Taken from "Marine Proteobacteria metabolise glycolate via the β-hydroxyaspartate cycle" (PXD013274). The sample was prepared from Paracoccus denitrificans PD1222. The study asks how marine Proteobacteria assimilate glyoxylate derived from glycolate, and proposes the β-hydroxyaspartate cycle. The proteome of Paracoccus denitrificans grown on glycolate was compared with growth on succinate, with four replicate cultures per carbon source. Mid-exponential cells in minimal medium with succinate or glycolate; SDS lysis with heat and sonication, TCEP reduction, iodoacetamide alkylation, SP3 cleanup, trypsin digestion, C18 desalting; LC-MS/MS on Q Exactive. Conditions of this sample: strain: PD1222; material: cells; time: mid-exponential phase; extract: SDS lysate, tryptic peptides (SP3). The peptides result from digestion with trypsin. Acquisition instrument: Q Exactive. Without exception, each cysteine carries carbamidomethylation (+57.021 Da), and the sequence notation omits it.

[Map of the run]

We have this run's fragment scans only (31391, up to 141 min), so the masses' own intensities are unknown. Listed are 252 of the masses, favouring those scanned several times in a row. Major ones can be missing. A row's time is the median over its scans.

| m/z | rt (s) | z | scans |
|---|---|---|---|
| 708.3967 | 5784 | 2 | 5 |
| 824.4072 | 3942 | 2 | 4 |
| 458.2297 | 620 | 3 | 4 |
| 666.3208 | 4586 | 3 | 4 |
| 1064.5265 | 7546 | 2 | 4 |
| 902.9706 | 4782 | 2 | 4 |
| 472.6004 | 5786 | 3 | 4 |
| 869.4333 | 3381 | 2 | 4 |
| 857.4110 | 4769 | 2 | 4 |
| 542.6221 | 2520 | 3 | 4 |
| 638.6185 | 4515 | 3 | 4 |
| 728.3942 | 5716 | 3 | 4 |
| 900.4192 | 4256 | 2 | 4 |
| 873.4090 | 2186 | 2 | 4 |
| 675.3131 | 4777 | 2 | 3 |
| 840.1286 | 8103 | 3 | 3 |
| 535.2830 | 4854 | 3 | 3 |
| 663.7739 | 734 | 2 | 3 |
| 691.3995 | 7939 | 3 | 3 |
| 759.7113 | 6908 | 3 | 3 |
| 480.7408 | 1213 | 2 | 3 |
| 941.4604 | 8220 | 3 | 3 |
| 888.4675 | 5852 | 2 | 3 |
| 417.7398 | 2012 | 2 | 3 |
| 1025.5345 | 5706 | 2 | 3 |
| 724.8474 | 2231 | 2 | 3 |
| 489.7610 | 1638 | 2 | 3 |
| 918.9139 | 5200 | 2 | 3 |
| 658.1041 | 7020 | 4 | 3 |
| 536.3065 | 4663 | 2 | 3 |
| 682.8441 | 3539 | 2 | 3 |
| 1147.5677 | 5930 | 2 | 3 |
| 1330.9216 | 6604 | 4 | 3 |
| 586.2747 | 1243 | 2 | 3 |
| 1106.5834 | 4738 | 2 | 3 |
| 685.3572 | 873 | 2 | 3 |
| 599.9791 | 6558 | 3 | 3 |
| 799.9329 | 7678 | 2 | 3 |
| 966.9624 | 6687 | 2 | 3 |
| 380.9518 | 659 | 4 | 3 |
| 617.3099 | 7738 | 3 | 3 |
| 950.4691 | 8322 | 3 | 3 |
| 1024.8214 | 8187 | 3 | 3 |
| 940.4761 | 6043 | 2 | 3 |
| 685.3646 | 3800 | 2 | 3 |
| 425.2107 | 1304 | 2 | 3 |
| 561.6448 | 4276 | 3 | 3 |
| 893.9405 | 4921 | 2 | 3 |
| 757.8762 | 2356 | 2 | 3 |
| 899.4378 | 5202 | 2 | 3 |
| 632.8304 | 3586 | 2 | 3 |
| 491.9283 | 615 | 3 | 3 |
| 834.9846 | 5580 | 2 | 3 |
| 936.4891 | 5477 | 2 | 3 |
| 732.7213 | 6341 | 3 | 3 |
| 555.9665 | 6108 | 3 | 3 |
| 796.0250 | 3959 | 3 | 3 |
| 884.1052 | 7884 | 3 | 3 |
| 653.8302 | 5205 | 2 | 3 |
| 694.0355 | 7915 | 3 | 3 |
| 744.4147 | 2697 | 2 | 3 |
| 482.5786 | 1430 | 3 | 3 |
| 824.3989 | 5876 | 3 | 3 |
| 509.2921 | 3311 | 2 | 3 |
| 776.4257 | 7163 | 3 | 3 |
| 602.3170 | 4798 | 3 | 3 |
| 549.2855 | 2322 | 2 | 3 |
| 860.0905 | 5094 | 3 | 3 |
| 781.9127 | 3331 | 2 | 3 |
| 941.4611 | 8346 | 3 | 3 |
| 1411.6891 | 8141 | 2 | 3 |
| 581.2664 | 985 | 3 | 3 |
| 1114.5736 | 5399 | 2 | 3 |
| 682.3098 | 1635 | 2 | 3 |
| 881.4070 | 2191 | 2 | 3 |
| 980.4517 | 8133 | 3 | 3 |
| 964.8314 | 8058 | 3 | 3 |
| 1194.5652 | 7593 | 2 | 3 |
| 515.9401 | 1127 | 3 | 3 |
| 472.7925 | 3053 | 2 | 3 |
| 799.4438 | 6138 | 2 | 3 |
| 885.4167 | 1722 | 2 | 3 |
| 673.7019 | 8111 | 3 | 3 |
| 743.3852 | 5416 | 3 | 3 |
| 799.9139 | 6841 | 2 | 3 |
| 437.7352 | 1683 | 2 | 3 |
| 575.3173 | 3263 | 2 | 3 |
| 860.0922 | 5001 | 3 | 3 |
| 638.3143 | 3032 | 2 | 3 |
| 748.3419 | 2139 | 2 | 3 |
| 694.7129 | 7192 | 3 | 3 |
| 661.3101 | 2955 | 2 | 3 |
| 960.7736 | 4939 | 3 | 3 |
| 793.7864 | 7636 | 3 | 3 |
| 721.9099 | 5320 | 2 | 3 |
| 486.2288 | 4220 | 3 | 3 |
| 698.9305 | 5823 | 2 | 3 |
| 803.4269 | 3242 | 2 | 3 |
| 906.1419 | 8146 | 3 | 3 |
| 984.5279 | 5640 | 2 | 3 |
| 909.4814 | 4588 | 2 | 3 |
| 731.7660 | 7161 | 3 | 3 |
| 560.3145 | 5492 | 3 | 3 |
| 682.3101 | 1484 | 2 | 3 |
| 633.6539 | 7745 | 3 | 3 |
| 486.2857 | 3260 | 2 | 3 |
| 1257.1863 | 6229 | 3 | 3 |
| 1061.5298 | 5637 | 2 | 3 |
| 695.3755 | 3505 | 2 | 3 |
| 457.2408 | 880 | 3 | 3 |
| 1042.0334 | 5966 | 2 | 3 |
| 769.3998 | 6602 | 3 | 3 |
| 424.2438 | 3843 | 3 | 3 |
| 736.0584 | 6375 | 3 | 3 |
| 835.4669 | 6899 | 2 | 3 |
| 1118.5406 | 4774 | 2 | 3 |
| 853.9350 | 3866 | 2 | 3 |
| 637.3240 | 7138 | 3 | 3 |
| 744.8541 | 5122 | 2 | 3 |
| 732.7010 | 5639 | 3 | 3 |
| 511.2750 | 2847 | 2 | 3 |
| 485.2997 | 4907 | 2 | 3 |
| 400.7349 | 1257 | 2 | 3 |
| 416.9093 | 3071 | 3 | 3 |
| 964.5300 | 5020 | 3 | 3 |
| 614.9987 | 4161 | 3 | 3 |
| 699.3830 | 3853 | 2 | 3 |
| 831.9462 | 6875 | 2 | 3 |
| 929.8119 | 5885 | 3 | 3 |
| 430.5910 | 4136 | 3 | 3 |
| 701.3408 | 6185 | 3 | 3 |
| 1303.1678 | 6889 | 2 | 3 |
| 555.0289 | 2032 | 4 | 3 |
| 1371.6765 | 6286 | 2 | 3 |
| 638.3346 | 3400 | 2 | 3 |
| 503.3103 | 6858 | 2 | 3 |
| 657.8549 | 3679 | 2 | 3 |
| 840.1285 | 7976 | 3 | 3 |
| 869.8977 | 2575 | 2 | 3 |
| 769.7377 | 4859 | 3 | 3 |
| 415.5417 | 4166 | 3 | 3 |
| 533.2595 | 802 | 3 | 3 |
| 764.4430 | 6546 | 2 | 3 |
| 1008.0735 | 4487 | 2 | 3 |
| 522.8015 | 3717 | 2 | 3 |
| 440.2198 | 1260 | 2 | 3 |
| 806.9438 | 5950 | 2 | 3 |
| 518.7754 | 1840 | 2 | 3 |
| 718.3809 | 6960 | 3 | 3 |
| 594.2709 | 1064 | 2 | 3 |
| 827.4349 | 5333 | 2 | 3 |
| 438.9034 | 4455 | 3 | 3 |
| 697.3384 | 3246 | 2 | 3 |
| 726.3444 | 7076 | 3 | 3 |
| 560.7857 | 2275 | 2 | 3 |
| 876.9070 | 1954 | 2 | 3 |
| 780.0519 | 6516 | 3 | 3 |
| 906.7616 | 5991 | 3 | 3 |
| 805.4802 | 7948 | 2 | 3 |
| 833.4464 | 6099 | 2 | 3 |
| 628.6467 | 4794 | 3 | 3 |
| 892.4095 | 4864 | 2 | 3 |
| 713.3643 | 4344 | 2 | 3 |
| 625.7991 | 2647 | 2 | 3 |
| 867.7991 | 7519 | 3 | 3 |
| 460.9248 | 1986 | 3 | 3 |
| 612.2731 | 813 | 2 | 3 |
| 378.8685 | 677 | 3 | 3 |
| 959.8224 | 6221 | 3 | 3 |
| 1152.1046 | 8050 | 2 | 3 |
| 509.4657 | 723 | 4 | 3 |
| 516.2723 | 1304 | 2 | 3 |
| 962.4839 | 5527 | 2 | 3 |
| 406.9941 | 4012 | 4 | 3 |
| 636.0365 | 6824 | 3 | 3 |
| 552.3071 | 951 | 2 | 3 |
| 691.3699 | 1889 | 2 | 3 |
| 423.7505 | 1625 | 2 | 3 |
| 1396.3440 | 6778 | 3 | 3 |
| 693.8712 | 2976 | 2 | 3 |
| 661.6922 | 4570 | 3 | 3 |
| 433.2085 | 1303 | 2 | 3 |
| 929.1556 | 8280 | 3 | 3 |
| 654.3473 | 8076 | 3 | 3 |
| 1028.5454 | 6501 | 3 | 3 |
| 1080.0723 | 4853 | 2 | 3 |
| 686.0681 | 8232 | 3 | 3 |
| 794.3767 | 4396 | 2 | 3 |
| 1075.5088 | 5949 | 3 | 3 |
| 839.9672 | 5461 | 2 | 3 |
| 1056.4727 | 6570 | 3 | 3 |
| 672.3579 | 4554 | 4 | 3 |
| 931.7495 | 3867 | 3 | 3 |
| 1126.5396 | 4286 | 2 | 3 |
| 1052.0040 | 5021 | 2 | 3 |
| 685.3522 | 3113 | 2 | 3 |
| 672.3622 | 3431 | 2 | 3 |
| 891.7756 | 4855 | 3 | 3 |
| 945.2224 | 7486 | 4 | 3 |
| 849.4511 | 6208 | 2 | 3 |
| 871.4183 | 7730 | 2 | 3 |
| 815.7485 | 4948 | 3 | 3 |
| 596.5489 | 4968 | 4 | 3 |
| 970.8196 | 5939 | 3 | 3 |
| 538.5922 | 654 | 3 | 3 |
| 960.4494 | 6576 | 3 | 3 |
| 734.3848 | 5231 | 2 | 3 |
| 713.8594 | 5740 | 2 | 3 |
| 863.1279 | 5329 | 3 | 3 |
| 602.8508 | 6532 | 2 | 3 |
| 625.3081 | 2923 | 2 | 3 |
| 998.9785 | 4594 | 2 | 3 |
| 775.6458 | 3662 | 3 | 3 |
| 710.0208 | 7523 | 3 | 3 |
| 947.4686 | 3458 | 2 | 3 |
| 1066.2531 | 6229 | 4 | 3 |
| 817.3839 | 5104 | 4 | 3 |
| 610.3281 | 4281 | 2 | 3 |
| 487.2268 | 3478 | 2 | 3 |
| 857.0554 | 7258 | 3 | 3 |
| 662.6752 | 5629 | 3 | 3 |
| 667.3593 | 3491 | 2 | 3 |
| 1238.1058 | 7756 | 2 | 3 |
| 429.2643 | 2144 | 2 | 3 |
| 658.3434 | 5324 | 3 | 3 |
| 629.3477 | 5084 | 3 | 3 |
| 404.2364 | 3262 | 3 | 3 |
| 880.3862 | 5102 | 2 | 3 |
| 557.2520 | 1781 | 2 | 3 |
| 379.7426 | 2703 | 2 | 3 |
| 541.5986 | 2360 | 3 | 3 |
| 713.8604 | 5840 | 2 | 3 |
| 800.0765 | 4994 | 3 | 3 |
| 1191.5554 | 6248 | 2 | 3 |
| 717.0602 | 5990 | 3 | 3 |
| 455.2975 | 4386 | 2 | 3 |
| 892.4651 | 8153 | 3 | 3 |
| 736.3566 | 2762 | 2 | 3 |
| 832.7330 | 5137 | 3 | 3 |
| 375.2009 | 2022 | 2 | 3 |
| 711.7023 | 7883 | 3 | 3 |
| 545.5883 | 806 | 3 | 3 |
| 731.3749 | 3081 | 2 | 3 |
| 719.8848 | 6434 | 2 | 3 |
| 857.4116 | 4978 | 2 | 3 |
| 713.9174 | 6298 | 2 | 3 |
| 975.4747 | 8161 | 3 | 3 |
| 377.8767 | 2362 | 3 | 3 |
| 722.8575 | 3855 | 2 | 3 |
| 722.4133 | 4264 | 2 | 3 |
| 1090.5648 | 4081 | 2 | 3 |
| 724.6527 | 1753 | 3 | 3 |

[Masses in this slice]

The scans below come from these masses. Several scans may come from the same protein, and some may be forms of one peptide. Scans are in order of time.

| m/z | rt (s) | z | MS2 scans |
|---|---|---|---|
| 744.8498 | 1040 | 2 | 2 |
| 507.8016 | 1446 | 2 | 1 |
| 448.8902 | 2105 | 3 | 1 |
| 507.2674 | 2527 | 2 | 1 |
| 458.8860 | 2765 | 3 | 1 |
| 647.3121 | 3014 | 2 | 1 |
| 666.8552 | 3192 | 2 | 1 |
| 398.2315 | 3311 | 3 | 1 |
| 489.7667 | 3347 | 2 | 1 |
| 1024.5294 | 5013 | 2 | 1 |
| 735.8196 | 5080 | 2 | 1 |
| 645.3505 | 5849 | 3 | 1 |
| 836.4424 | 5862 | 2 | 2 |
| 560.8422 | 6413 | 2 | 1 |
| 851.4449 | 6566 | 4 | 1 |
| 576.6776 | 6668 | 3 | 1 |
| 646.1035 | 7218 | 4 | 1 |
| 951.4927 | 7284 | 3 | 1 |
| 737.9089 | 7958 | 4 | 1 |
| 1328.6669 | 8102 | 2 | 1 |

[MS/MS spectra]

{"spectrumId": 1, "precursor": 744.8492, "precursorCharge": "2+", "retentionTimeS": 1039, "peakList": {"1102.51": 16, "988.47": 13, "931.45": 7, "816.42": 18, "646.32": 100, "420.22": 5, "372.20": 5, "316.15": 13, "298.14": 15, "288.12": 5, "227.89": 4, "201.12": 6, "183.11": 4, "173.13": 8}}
Ions assigned: {"420.22": "y4", "646.32": "y6", "816.42": "y8", "931.45": "y9", "988.47": "y10", "1102.51": "y11", "201.12": "b2", "316.15": "b3", "183.11": "b2-H2O", "298.14": "b3-H2O", "173.13": "a2", "288.12": "internal TDA"}
Possible sequences:
  VTDANGDAVPETGSR - confident
Protein: Hydrogenobyrinate a,c-diamide synthase (cobB, A1B534)

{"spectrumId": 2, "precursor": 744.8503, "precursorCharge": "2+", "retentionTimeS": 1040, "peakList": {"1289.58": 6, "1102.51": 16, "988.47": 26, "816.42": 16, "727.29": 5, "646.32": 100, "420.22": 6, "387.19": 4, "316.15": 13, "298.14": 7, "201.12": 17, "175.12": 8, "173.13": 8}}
Same precursor as scan 1 and at about the same time. Shared peaks include that scan's b2, b3, y4, y6, y8, y10 and y11.
Ions assigned: {"175.12": "y1", "420.22": "y4", "646.32": "y6", "816.42": "y8", "988.47": "y10", "1102.51": "y11", "201.12": "b2", "316.15": "b3", "387.19": "b4", "298.14": "b3-H2O", "727.29": "b8-NH3", "173.13": "a2"}
Possible sequences:
  VTDANGDAVPETGSR - confident
Protein: Hydrogenobyrinate a,c-diamide synthase (cobB, A1B534)

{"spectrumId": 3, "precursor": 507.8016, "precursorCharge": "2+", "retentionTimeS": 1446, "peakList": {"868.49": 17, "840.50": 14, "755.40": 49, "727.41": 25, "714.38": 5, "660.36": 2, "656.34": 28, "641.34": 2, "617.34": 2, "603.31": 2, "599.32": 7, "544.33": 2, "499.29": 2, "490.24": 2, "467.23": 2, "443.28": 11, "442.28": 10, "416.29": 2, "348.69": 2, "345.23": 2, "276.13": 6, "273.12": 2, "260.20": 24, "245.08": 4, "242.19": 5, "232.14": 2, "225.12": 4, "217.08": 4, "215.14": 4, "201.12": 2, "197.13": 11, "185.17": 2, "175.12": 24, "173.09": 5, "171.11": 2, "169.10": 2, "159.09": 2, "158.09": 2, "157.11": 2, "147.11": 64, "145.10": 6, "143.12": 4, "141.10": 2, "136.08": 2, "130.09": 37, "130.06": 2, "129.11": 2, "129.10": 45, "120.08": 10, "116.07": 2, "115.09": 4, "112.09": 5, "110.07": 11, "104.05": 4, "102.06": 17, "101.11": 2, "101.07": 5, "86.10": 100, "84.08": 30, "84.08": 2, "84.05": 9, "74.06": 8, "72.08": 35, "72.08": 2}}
Ions assigned: {"147.11": "y1", "260.20": "y2", "416.29": "y4", "599.32": "b5", "656.34": "b6", "755.40": "b7", "868.49": "b8", "129.10": "y1-H2O", "130.09": "y1-NH3", "242.19": "y2-H2O", "129.11": "a1", "727.41": "a7", "840.50": "a8", "499.29": "precursor-NH3++", "72.08": "imm V", "84.05": "imm E-H2O", "84.08": "imm K-NH3", "86.10": "imm L/I", "101.11": "imm K", "102.06": "imm E", "112.09": "imm R-NH3"}
Possible sequences:
  RLEAEGVIK - confident
Protein: Transcriptional regulator, AsnC family (Pden_4756, A1BBC3)

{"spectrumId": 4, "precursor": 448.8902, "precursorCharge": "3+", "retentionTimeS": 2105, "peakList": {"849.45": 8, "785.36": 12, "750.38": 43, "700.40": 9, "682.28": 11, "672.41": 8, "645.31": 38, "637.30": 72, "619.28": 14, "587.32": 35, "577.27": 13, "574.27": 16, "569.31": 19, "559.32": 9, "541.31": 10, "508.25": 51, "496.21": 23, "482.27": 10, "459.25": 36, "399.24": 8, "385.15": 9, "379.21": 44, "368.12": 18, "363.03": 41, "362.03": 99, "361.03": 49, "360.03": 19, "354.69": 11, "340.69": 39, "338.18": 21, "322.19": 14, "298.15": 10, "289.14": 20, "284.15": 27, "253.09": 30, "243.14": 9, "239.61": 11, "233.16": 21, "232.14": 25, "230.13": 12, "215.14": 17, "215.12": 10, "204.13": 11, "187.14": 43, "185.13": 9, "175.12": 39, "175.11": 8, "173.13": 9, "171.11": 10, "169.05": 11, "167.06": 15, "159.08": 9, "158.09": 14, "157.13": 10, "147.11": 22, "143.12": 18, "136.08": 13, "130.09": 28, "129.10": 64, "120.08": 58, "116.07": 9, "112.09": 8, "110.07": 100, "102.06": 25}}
Ions assigned: {"175.12": "y1", "232.14": "y2", "379.21": "y3", "508.25": "y4", "637.30": "y5", "750.38": "y6", "849.45": "y7", "253.09": "b2", "368.12": "b3", "496.21": "b4", "298.15": "b5++", "354.69": "b6++", "158.09": "y1-NH3", "215.12": "y2-NH3", "619.28": "y5-H2O", "239.61": "b4-H2O++", "577.27": "b5-H2O", "289.14": "b5-H2O++", "215.14": "internal LE-CO", "243.14": "internal LE", "102.06": "imm E", "110.07": "imm H", "112.09": "imm R-NH3", "120.08": "imm F"}
Possible sequences:
  HDDKVLEEFGR - confident
Protein: Transcriptional regulator, AsnC family (Pden_4756, A1BBC3)

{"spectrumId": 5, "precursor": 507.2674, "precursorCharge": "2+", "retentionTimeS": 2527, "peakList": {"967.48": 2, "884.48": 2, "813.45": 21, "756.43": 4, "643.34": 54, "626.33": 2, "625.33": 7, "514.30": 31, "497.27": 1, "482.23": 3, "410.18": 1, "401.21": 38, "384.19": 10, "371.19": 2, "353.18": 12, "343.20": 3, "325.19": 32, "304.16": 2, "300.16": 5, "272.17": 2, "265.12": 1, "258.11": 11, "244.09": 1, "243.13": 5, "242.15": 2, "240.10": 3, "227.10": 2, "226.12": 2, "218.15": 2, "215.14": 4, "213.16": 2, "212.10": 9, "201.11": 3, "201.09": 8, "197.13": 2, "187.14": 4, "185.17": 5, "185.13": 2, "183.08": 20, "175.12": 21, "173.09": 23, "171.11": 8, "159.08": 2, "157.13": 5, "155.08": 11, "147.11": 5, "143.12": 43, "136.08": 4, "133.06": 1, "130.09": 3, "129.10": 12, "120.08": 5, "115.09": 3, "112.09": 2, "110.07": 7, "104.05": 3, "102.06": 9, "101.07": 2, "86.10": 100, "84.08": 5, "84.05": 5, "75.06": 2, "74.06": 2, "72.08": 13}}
Ions assigned: {"175.12": "y1", "304.16": "y2", "401.21": "y3", "514.30": "y4", "643.34": "y5", "756.43": "y6", "813.45": "y7", "884.48": "y8", "201.09": "b2", "258.11": "b3", "371.19": "b4", "384.19": "y3-NH3", "497.27": "y4-NH3", "625.33": "y5-H2O", "183.08": "b2-H2O", "240.10": "b3-H2O", "353.18": "b4-H2O", "482.23": "b5-H2O", "102.06": "a1", "173.09": "a2", "343.20": "a4", "143.12": "internal GI-CO", "171.11": "internal GI", "215.14": "internal IE-CO", "227.10": "internal PE", "242.15": "internal AGI", "243.13": "internal IE", "300.16": "internal GIE", "84.05": "imm E-H2O", "86.10": "imm L/I", "112.09": "imm R-NH3"}
Possible sequences:
  EAGIELPER - confident
Protein: Hydrogenobyrinate a,c-diamide synthase (cobB, A1B534)

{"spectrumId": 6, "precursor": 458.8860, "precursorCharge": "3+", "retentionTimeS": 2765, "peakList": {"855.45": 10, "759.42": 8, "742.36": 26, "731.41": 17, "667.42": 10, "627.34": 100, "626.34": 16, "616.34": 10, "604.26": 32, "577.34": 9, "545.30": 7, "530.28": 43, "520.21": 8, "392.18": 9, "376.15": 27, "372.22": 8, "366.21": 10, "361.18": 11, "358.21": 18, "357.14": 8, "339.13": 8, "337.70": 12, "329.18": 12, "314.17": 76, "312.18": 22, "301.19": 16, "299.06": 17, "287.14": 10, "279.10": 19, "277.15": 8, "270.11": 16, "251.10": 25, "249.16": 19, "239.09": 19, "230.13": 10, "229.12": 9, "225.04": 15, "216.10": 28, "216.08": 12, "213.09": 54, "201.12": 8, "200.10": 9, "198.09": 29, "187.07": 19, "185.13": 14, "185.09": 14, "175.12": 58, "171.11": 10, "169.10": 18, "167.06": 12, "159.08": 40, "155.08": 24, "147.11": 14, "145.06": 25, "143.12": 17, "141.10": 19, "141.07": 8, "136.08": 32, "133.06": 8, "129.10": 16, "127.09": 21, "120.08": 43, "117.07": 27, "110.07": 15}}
Ions assigned: {"175.12": "y1", "312.18": "y2", "230.13": "y3++", "530.28": "y4", "627.34": "y5", "314.17": "y5++", "742.36": "y6", "855.45": "y7", "145.06": "b2", "357.14": "b4", "520.21": "b5", "339.13": "b4-H2O", "117.07": "a2", "270.11": "internal GPD", "376.15": "internal PDY", "392.18": "internal DYI", "604.26": "internal PDYID", "110.07": "imm H", "120.08": "imm F", "136.08": "imm Y"}
Possible sequences:
  SGPDYIDPAFHR - confident
Protein: Hydrogenobyrinate a,c-diamide synthase (cobB, A1B534)

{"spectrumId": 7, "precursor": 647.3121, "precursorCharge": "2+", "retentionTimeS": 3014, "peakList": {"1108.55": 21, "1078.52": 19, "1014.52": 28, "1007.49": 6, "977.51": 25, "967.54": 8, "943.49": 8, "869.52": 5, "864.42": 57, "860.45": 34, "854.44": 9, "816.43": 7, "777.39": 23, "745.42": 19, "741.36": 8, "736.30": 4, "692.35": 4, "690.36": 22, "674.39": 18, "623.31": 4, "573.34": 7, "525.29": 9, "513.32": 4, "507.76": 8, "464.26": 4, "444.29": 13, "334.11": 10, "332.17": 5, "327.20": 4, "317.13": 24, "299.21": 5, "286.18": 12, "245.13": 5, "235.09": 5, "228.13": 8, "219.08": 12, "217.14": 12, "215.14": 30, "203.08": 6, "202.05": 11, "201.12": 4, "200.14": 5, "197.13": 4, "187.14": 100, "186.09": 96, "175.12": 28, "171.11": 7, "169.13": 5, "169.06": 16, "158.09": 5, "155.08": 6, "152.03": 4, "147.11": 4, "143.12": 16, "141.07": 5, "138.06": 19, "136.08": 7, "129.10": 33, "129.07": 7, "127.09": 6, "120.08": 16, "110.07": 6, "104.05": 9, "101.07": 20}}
Ions assigned: {"175.12": "y1", "464.26": "y4", "690.36": "y6", "777.39": "y7", "864.42": "y8", "977.51": "y9", "1108.55": "y10", "186.09": "b2", "317.13": "b3", "169.06": "b2-NH3", "158.09": "a2", "332.17": "internal MLS", "101.07": "imm Q", "104.05": "imm M", "120.08": "imm F"}
Possible sequences:
  GQMLSSPEFAAR - probable
Protein: Ribosomal RNA large subunit methyltransferase H (rlmH, A1B510)
Likely interfering peptide: GIGVLITDHNVR, 2+, precursor 647.37. Ions: b2 171.11, b3 228.13, b4 327.20, y4 525.29, y6 741.36, y7 854.44, y8 967.54

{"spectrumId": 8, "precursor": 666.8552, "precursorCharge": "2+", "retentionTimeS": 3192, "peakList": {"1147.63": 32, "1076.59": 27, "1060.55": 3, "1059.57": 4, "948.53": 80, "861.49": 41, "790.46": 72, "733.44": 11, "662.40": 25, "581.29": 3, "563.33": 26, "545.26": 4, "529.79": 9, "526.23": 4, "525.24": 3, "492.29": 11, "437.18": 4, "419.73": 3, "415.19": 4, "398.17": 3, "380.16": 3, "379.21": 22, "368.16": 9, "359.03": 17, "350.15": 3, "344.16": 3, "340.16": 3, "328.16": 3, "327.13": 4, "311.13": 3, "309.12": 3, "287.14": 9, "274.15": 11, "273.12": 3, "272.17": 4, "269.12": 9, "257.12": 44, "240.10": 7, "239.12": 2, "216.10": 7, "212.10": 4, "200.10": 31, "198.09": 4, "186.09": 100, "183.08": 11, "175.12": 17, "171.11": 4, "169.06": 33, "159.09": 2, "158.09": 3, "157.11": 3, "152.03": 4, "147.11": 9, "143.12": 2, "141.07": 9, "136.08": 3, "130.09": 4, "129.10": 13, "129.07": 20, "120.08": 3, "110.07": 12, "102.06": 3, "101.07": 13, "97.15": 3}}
Ions assigned: {"175.12": "y1", "379.21": "y3", "492.29": "y4", "563.33": "y5", "662.40": "y6", "733.44": "y7", "790.46": "y8", "861.49": "y9", "948.53": "y10", "1076.59": "y11", "1147.63": "y12", "186.09": "b2", "257.12": "b3", "157.11": "y1-H2O", "1059.57": "y11-NH3", "529.79": "y11-H2O++", "169.06": "b2-NH3", "239.12": "b3-H2O", "240.10": "b3-NH3", "368.16": "b4-NH3", "525.24": "b6-H2O", "526.23": "b6-NH3", "158.09": "a2", "129.07": "internal AG", "143.12": "internal AV-CO", "171.11": "internal AV", "198.09": "internal QS-H2O", "200.10": "internal QA", "216.10": "internal QS", "269.12": "internal AQS-H2O", "287.14": "internal AQS", "328.16": "internal QAQ", "344.16": "internal QSAG", "415.19": "internal QAQS", "101.07": "imm Q", "120.08": "imm F"}
Possible sequences:
  GQAQSAGAVALGFR - confident
Protein: Hydrogenobyrinate a,c-diamide synthase (cobB, A1B534)

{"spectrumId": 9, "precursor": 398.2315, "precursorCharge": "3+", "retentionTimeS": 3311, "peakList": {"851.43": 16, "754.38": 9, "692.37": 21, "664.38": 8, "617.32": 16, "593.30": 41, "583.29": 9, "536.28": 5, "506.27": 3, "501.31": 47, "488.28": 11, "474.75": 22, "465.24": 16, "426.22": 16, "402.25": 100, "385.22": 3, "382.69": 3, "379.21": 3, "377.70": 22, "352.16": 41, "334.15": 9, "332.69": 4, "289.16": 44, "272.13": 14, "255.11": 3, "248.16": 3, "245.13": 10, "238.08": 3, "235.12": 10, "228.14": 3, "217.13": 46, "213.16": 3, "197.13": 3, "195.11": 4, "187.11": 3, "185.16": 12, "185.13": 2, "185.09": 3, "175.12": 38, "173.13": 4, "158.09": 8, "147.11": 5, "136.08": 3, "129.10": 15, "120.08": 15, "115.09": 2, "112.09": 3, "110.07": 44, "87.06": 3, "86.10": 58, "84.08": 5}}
Ions assigned: {"175.12": "y1", "289.16": "y2", "402.25": "y3", "501.31": "y4", "352.16": "b3", "465.24": "b4", "536.28": "b5", "593.30": "b6", "692.37": "b7", "158.09": "y1-NH3", "272.13": "y2-NH3", "385.22": "y3-NH3", "334.15": "b3-H2O", "187.11": "a2", "664.38": "a7", "185.13": "internal LA", "185.16": "internal VL-CO", "213.16": "internal VL", "228.14": "internal LN", "379.21": "internal HLAG", "86.10": "imm L/I", "87.06": "imm N", "110.07": "imm H", "112.09": "imm R-NH3"}
Possible sequences:
  DVHLAGVVLNR - confident
Protein: Hydrogenobyrinate a,c-diamide synthase (cobB, A1B534)

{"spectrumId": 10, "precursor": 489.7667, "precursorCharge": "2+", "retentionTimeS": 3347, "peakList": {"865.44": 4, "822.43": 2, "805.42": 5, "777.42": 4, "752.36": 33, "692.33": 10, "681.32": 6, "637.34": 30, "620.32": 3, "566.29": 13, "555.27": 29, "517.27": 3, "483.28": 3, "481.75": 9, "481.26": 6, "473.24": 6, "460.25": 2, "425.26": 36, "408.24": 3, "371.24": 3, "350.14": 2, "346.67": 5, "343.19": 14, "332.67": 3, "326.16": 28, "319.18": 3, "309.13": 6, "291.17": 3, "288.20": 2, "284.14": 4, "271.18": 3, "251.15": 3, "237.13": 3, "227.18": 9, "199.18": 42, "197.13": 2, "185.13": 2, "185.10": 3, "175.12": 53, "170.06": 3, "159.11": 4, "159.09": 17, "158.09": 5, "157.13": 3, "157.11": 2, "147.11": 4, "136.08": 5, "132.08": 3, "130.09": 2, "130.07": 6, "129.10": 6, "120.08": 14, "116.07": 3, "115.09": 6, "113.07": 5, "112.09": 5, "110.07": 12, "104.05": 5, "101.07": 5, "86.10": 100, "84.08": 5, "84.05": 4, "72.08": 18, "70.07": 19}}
Ions assigned: {"175.12": "y1", "566.29": "y4", "681.32": "y5", "752.36": "y6", "865.44": "y7", "227.18": "b2", "157.11": "y1-H2O", "158.09": "y1-NH3", "199.18": "a2", "157.13": "internal IA-CO", "185.13": "internal IA", "350.14": "internal ADY", "86.10": "imm L/I", "112.09": "imm R-NH3", "136.08": "imm Y"}
Possible sequences:
  LIADYLDR - probable
Protein: Ribosomal RNA large subunit methyltransferase H (rlmH, A1B510)

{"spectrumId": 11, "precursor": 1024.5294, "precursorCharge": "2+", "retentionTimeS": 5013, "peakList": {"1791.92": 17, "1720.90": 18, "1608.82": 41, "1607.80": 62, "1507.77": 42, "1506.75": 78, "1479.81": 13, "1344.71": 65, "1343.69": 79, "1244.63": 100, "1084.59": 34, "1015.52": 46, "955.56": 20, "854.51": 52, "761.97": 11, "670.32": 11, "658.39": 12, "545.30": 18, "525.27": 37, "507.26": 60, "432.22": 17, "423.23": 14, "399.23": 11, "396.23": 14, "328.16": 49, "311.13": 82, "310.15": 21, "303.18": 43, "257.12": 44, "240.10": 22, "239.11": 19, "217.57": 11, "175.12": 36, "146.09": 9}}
Ions assigned: {"175.12": "y1", "303.18": "y2", "432.22": "y3", "545.30": "y4", "658.39": "y5", "854.51": "y7", "955.56": "y8", "1084.59": "y9", "1244.63": "y10", "1343.69": "y11", "1506.75": "y12", "1607.80": "y13", "1720.90": "y14", "1791.92": "y15", "257.12": "b2", "328.16": "b3", "239.11": "b2-H2O", "240.10": "b2-NH3", "310.15": "b3-H2O", "311.13": "b3-NH3", "423.23": "b4-H2O", "525.27": "b5-NH3", "1015.52": "precursor-H2O++"}
Possible sequences:
  QQALTYVCETPVILEQR - confident
Protein: Secreted protein (Pden_0031, A1AY04)

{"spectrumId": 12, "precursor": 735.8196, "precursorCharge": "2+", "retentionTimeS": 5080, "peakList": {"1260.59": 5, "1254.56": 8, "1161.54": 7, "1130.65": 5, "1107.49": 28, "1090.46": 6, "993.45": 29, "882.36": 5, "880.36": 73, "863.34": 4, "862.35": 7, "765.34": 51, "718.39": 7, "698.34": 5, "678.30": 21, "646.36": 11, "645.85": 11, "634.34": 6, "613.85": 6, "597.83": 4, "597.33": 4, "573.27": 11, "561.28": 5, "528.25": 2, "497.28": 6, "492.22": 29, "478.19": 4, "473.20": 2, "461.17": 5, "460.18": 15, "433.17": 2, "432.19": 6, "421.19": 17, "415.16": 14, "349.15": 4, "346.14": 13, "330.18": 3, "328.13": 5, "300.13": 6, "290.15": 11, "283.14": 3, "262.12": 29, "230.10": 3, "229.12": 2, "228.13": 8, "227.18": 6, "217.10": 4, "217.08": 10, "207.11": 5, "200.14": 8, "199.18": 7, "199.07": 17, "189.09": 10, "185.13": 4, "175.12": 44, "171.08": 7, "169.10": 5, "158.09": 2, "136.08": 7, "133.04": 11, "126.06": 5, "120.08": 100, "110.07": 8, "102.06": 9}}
Ions assigned: {"175.12": "y1", "290.15": "y2", "421.19": "y3", "492.22": "y4", "678.30": "y5", "765.34": "y6", "880.36": "y7", "993.45": "y8", "1107.49": "y9", "1254.56": "y10", "217.08": "b2", "478.19": "b4", "158.09": "y1-NH3", "862.35": "y7-H2O", "863.34": "y7-NH3", "1090.46": "y9-NH3", "199.07": "b2-H2O", "346.14": "b3-H2O", "460.18": "b4-H2O", "573.27": "b5-H2O", "102.06": "a1", "189.09": "a2", "200.14": "internal NL-CO", "228.13": "internal NL", "229.12": "internal LD", "262.12": "internal FN", "349.15": "internal SFN", "120.08": "imm F"}
Possible sequences:
  ESFNLDSWAMDR - confident
Protein: Hydrogenobyrinate a,c-diamide synthase (cobB, A1B534)
Likely interfering peptide: LLADHPAPGCEVLICPPATLIHPM(ox)AAR, 4+, precursor 734.88. Ions: b2 227.18, y5 561.28, y6 698.34, b7 718.39, b11 1161.54

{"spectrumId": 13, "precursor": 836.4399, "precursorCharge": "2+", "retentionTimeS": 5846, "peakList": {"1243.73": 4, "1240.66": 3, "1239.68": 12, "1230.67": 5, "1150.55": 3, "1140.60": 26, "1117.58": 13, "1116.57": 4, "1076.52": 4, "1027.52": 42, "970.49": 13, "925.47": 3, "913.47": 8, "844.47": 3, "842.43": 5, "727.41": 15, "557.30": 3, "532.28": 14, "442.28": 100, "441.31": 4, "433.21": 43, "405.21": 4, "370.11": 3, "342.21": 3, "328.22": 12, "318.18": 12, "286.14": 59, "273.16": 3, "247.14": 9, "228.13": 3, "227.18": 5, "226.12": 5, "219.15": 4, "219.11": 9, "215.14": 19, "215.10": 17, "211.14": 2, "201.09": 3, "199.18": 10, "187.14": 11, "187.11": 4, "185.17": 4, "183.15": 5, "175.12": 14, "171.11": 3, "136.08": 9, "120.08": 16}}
Ions assigned: {"175.12": "y1", "442.28": "y4", "557.30": "y5", "727.41": "y7", "842.43": "y8", "913.47": "y9", "970.49": "y10", "1027.52": "y11", "1140.60": "y12", "1239.68": "y13", "215.10": "b2", "286.14": "b3", "433.21": "b4", "532.28": "b5", "187.11": "a2", "405.21": "a4", "171.11": "internal VA", "219.11": "internal AF", "219.15": "internal FV-CO", "228.13": "internal IGG", "247.14": "internal FV", "318.18": "internal VAF", "120.08": "imm F"}
Possible sequences:
  DVAFVIGGADGIDPGLR - confident
Protein: Ribosomal RNA large subunit methyltransferase H (rlmH, A1B510)

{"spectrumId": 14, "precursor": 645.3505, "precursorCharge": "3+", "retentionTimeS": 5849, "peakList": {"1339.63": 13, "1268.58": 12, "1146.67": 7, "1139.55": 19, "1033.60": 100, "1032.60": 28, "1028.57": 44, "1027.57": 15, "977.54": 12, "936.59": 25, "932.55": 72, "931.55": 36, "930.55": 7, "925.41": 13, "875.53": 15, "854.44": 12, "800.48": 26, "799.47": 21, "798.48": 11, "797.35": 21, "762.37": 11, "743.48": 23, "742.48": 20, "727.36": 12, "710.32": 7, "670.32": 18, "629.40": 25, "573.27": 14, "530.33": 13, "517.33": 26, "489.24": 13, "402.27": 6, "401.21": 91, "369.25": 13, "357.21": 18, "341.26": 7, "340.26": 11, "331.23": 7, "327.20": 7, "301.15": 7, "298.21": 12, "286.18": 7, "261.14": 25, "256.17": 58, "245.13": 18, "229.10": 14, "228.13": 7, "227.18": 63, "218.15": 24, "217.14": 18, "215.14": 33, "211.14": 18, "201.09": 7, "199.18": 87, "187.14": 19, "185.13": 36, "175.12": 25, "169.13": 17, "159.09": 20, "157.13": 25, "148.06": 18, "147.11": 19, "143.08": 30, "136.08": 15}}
Ions assigned: {"175.12": "y1", "401.21": "y3", "573.27": "y5", "710.32": "y6", "797.35": "y7", "925.41": "y8", "1139.55": "y10", "1268.58": "y11", "1339.63": "y12", "670.32": "y12++", "762.37": "y14++", "854.44": "y16++", "227.18": "b2", "340.26": "b3", "199.18": "a2", "298.21": "internal ILA", "327.20": "internal AALA", "369.25": "internal ILAA"}
Possible sequences:
  IILAALAETLQSHGDPER - confident
Protein: L-seryl-tRNA(Sec) selenium transferase (selA, A1AYS1)
Likely interfering peptide: AAITGMLVQALAK, 2+, precursor 643.88. Ions: b2 143.08, y1 147.11, y2 218.15, b3 256.17, y3 331.23, b4 357.21, y4 402.27, y5 530.33, y6 629.40, y7 742.48, y9 930.55

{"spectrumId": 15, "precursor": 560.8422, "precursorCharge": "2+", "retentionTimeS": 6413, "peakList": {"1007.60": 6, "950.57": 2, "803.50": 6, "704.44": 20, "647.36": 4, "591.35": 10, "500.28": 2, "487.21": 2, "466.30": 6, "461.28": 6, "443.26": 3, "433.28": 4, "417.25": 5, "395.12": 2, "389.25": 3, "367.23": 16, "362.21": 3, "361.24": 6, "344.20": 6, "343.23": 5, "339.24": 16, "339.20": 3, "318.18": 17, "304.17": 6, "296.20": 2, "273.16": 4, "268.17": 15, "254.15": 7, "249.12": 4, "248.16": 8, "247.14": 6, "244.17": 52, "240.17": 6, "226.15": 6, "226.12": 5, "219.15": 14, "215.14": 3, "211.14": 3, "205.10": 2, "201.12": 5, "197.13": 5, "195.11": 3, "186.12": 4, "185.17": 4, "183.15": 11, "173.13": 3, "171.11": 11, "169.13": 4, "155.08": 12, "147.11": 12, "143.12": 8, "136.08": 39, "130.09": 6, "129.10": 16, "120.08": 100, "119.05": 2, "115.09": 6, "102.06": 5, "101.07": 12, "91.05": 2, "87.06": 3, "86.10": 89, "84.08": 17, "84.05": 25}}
Ions assigned: {"147.11": "y1", "244.17": "y2", "343.23": "y3", "591.35": "y5", "704.44": "y6", "803.50": "y7", "950.57": "y8", "1007.60": "y9", "171.11": "b2", "318.18": "b3", "417.25": "b4", "129.10": "y1-H2O", "130.09": "y1-NH3", "226.15": "y2-H2O", "143.12": "a2", "389.25": "a4", "169.13": "internal VP-CO", "197.13": "internal VP", "205.10": "internal GF", "215.14": "internal LT", "219.15": "internal FV-CO", "247.14": "internal FV", "249.12": "internal TF", "304.17": "internal GFV", "344.20": "internal FVP", "362.21": "internal LTF", "461.28": "internal FVLT", "84.08": "imm K-NH3", "86.10": "imm L/I", "120.08": "imm F"}
Possible sequences:
  LGFVLTFVPK - confident
Protein: Glutathione-dependent formaldehyde-activating, GFA (Pden_2253, A1B4A1)

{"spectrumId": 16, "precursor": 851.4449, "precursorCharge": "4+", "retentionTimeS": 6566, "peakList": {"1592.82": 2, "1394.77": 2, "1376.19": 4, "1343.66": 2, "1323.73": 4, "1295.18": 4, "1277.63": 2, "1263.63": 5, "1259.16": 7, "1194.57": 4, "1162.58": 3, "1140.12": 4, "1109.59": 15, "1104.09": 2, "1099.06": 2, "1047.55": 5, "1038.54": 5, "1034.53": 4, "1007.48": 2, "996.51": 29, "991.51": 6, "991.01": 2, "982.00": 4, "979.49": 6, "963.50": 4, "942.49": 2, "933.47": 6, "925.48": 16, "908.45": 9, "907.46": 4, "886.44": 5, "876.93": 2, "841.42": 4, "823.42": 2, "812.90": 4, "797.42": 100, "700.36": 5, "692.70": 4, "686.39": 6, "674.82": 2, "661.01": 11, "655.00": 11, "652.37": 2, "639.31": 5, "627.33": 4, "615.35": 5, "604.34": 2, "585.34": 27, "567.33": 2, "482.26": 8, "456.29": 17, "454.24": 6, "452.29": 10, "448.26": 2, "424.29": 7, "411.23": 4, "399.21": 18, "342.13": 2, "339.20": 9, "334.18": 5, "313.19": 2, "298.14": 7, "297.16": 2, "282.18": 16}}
Ions assigned: {"456.29": "y4", "585.34": "y5", "700.36": "y6", "797.42": "y7", "399.21": "y7++", "925.48": "y8", "996.51": "y9", "1109.59": "y10", "1323.73": "y12", "1394.77": "y13", "1259.16": "y23++", "1376.19": "y25++", "298.14": "b3", "411.23": "b4", "482.26": "b5", "652.37": "b7", "567.33": "y5-H2O", "907.46": "y8-H2O", "908.45": "y8-NH3", "454.24": "y8-H2O++", "979.49": "y9-NH3", "282.18": "internal PLA", "297.16": "internal AQP", "313.19": "internal LAQ", "334.18": "internal GLY", "339.20": "internal PLAG", "342.13": "internal PDE", "452.29": "internal PLAGL", "615.35": "internal PLAGLY"}
Possible sequences:
  AEPLAGLYAPALAGHEFHYATILAQPDEPLAR - probable
Protein: Hydrogenobyrinate a,c-diamide synthase (cobB, A1B534)

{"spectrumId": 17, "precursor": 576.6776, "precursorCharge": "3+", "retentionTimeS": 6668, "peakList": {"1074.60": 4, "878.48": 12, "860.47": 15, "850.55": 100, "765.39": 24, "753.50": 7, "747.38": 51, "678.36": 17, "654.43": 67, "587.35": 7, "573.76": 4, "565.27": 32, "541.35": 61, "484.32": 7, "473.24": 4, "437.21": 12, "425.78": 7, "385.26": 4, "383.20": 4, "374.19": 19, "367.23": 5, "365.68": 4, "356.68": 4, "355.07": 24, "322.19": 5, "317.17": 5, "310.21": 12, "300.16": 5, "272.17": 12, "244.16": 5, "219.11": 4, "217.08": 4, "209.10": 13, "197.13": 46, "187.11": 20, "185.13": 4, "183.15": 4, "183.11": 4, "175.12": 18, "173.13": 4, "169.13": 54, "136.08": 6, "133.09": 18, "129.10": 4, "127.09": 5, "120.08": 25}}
Ions assigned: {"175.12": "y1", "272.17": "y2", "385.26": "y3", "484.32": "y4", "541.35": "y5", "654.43": "y6", "753.50": "y7", "850.55": "y8", "425.78": "y8++", "209.10": "b2", "322.19": "b3", "437.21": "b4", "219.11": "b4++", "565.27": "b5", "678.36": "b6", "765.39": "b7", "383.20": "b7++", "878.48": "b8", "1074.60": "b10", "747.38": "b7-H2O", "374.19": "b7-H2O++", "860.47": "b8-H2O", "169.13": "internal PV-CO", "185.13": "internal AL", "197.13": "internal PV", "300.16": "internal ALD", "310.21": "internal IPV", "367.23": "internal PVLG"}
Possible sequences:
  HALDQLSIPVLGVLPR - confident
Protein: Hydrogenobyrinate a,c-diamide synthase (cobB, A1B534)

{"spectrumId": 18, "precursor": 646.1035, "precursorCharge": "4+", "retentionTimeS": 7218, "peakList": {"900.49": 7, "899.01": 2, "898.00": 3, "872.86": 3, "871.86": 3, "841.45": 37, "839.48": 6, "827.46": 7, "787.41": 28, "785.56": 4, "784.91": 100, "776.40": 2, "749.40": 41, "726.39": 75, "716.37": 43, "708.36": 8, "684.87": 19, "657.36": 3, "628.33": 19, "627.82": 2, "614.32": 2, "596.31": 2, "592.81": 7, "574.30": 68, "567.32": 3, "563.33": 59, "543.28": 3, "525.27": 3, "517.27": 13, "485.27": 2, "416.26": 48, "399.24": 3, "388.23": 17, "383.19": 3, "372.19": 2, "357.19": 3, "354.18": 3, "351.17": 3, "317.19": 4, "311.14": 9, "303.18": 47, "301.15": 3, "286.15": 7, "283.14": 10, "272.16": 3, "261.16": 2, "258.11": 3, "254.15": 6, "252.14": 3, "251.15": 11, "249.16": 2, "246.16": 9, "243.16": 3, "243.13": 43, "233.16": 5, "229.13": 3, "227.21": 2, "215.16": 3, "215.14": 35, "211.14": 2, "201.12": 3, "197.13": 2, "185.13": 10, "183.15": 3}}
Ions assigned: {"246.16": "y2", "317.19": "y3", "388.23": "y4", "517.27": "y5", "574.30": "y6", "716.37": "y8", "787.41": "y9", "900.49": "y10", "251.15": "b2", "592.81": "b11++", "628.33": "b12++", "684.87": "b13++", "749.40": "b14++", "784.91": "b15++", "841.45": "b16++", "898.00": "b17++", "229.13": "y2-NH3", "726.39": "y16-NH3++", "776.40": "b15-NH3++", "185.13": "internal AL", "215.14": "internal LE-CO", "243.13": "internal LE", "258.11": "internal QE"}
Possible sequences:
  HLGLVQAQEHAALEALLAAAGEAAAR - confident
Protein: Hydrogenobyrinate a,c-diamide synthase (cobB, A1B534)

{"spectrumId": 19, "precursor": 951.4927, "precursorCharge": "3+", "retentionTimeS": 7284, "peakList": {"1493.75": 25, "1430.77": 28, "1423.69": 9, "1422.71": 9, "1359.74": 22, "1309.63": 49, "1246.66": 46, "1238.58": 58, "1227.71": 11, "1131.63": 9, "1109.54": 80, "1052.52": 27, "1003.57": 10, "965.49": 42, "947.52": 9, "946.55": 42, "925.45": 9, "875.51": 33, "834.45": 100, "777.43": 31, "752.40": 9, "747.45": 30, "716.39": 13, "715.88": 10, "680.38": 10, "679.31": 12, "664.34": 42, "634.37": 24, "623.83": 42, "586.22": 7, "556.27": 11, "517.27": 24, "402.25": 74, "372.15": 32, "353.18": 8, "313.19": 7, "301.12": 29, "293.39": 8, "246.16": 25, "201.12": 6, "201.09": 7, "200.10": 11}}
Ions assigned: {"246.16": "y2", "402.25": "y4", "517.27": "y5", "664.34": "y6", "777.43": "y7", "834.45": "y8", "965.49": "y9", "1052.52": "y10", "1109.54": "y11", "1238.58": "y12", "1309.63": "y13", "1422.71": "y14", "1493.75": "y15", "925.45": "y19++", "200.10": "b2", "313.19": "b3", "634.37": "b6", "747.45": "b7", "875.51": "b9", "946.55": "b10", "1003.57": "b11", "1131.63": "b13", "1246.66": "b14", "623.83": "b14++", "1359.74": "b15", "680.38": "b15++", "1430.77": "b16", "715.88": "b16++", "201.09": "internal AE", "301.12": "internal GGAD"}
Possible sequences:
  AQIAHLIGAAGGADIALAEGSMGLFDGVAR - confident
Protein: Hydrogenobyrinate a,c-diamide synthase (cobB, A1B534)

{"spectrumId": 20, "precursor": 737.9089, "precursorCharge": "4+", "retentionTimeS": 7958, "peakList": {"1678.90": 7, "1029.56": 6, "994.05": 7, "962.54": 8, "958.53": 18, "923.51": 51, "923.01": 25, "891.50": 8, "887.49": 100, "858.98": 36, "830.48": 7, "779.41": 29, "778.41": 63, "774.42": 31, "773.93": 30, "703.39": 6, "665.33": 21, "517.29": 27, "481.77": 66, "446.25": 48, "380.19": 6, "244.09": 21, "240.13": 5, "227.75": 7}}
Ions assigned: {"773.93": "y14++", "830.48": "y15++", "858.98": "y16++", "887.49": "y17++", "923.01": "y18++", "958.53": "y19++", "994.05": "y20++", "1029.56": "y21++", "240.13": "b4++", "665.33": "b6", "778.41": "b7", "891.50": "b8", "446.25": "b8++", "962.54": "b9", "481.77": "b9++", "517.29": "b10++", "774.42": "y14++ isotope", "923.51": "y18++ isotope"}
Possible sequences:
  HLDLDAIIAAAAGGIAAQPFRPLPPPAER - probable
Protein: Hydrogenobyrinate a,c-diamide synthase (cobB, A1B534)

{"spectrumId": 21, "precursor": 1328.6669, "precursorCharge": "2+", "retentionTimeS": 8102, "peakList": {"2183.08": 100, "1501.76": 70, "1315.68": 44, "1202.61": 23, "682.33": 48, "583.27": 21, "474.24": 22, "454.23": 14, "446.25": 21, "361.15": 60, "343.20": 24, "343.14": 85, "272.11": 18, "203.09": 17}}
Ions assigned: {"1202.61": "y10", "1315.68": "y11", "1501.76": "y12", "2183.08": "y18", "203.09": "b2", "361.15": "b4", "474.24": "b5", "272.11": "b3-H2O", "343.14": "b4-H2O", "446.25": "a5", "454.23": "internal PEVQ", "583.27": "internal PEVQE"}
Possible sequences:
  AMSAIPEVQEVWLTTGEYDYLLK - probable
Protein: Transcriptional regulator, AsnC family (Pden_4756, A1BBC3)

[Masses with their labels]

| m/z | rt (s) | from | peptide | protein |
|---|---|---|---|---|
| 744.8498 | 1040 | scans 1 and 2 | VTDANGDAVPETGSR | cobB |
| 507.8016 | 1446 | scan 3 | RLEAEGVIK | Transcriptional regulator, AsnC family (A1BBC3) |
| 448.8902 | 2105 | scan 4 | HDDKVLEEFGR | Transcriptional regulator, AsnC family (A1BBC3) |
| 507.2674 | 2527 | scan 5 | EAGIELPER | cobB |
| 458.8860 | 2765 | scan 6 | SGPDYIDPAFHR | cobB |
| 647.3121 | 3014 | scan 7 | GQMLSSPEFAAR | rlmH |
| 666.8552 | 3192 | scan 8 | GQAQSAGAVALGFR | cobB |
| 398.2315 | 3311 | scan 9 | DVHLAGVVLNR | cobB |
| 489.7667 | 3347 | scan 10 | LIADYLDR | rlmH |
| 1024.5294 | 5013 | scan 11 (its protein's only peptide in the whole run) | QQALTYVCETPVILEQR | Secreted protein (A1AY04) (rests on one peptide) |
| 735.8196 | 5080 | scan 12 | ESFNLDSWAMDR | cobB |
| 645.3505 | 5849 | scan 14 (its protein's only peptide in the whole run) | IILAALAETLQSHGDPER | selA (rests on one peptide) |
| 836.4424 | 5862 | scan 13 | DVAFVIGGADGIDPGLR | rlmH |
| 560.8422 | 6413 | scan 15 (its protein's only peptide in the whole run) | LGFVLTFVPK | Glutathione-dependent formaldehyde-activating, GFA (A1B4A1) (rests on one peptide) |
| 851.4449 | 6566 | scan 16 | AEPLAGLYAPALAGHEFHYATILAQPDEPLAR | cobB |
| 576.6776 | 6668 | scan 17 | HALDQLSIPVLGVLPR | cobB |
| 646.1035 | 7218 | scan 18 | HLGLVQAQEHAALEALLAAAGEAAAR | cobB |
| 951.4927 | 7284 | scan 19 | AQIAHLIGAAGGADIALAEGSMGLFDGVAR | cobB |
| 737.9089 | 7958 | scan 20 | HLDLDAIIAAAAGGIAAQPFRPLPPPAER | cobB |
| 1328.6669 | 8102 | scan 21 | AMSAIPEVQEVWLTTGEYDYLLK | Transcriptional regulator, AsnC family (A1BBC3) |

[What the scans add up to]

- Scans 1, 2, 5, 6, 8, 9, 12, 16, 17, 18, 19 and 20: 11 peptides of Hydrogenobyrinate a,c-diamide synthase (cobB, A1B534). These scans cover residues 38-49, 55-96, 124-137, 142-152, 164-243 and 367-413 of its 429 residues.
- Scans 3, 4 and 21: 3 peptides of Transcriptional regulator, AsnC family (Pden_4756, A1BBC3). These scans cover residues 49-57 and 83-116 of its 165 residues.
- Scans 7, 10 and 13: 3 peptides of Ribosomal RNA large subunit methyltransferase H (rlmH, A1B510). These scans cover residues 19-26, 76-87 and 97-113 of its 155 residues.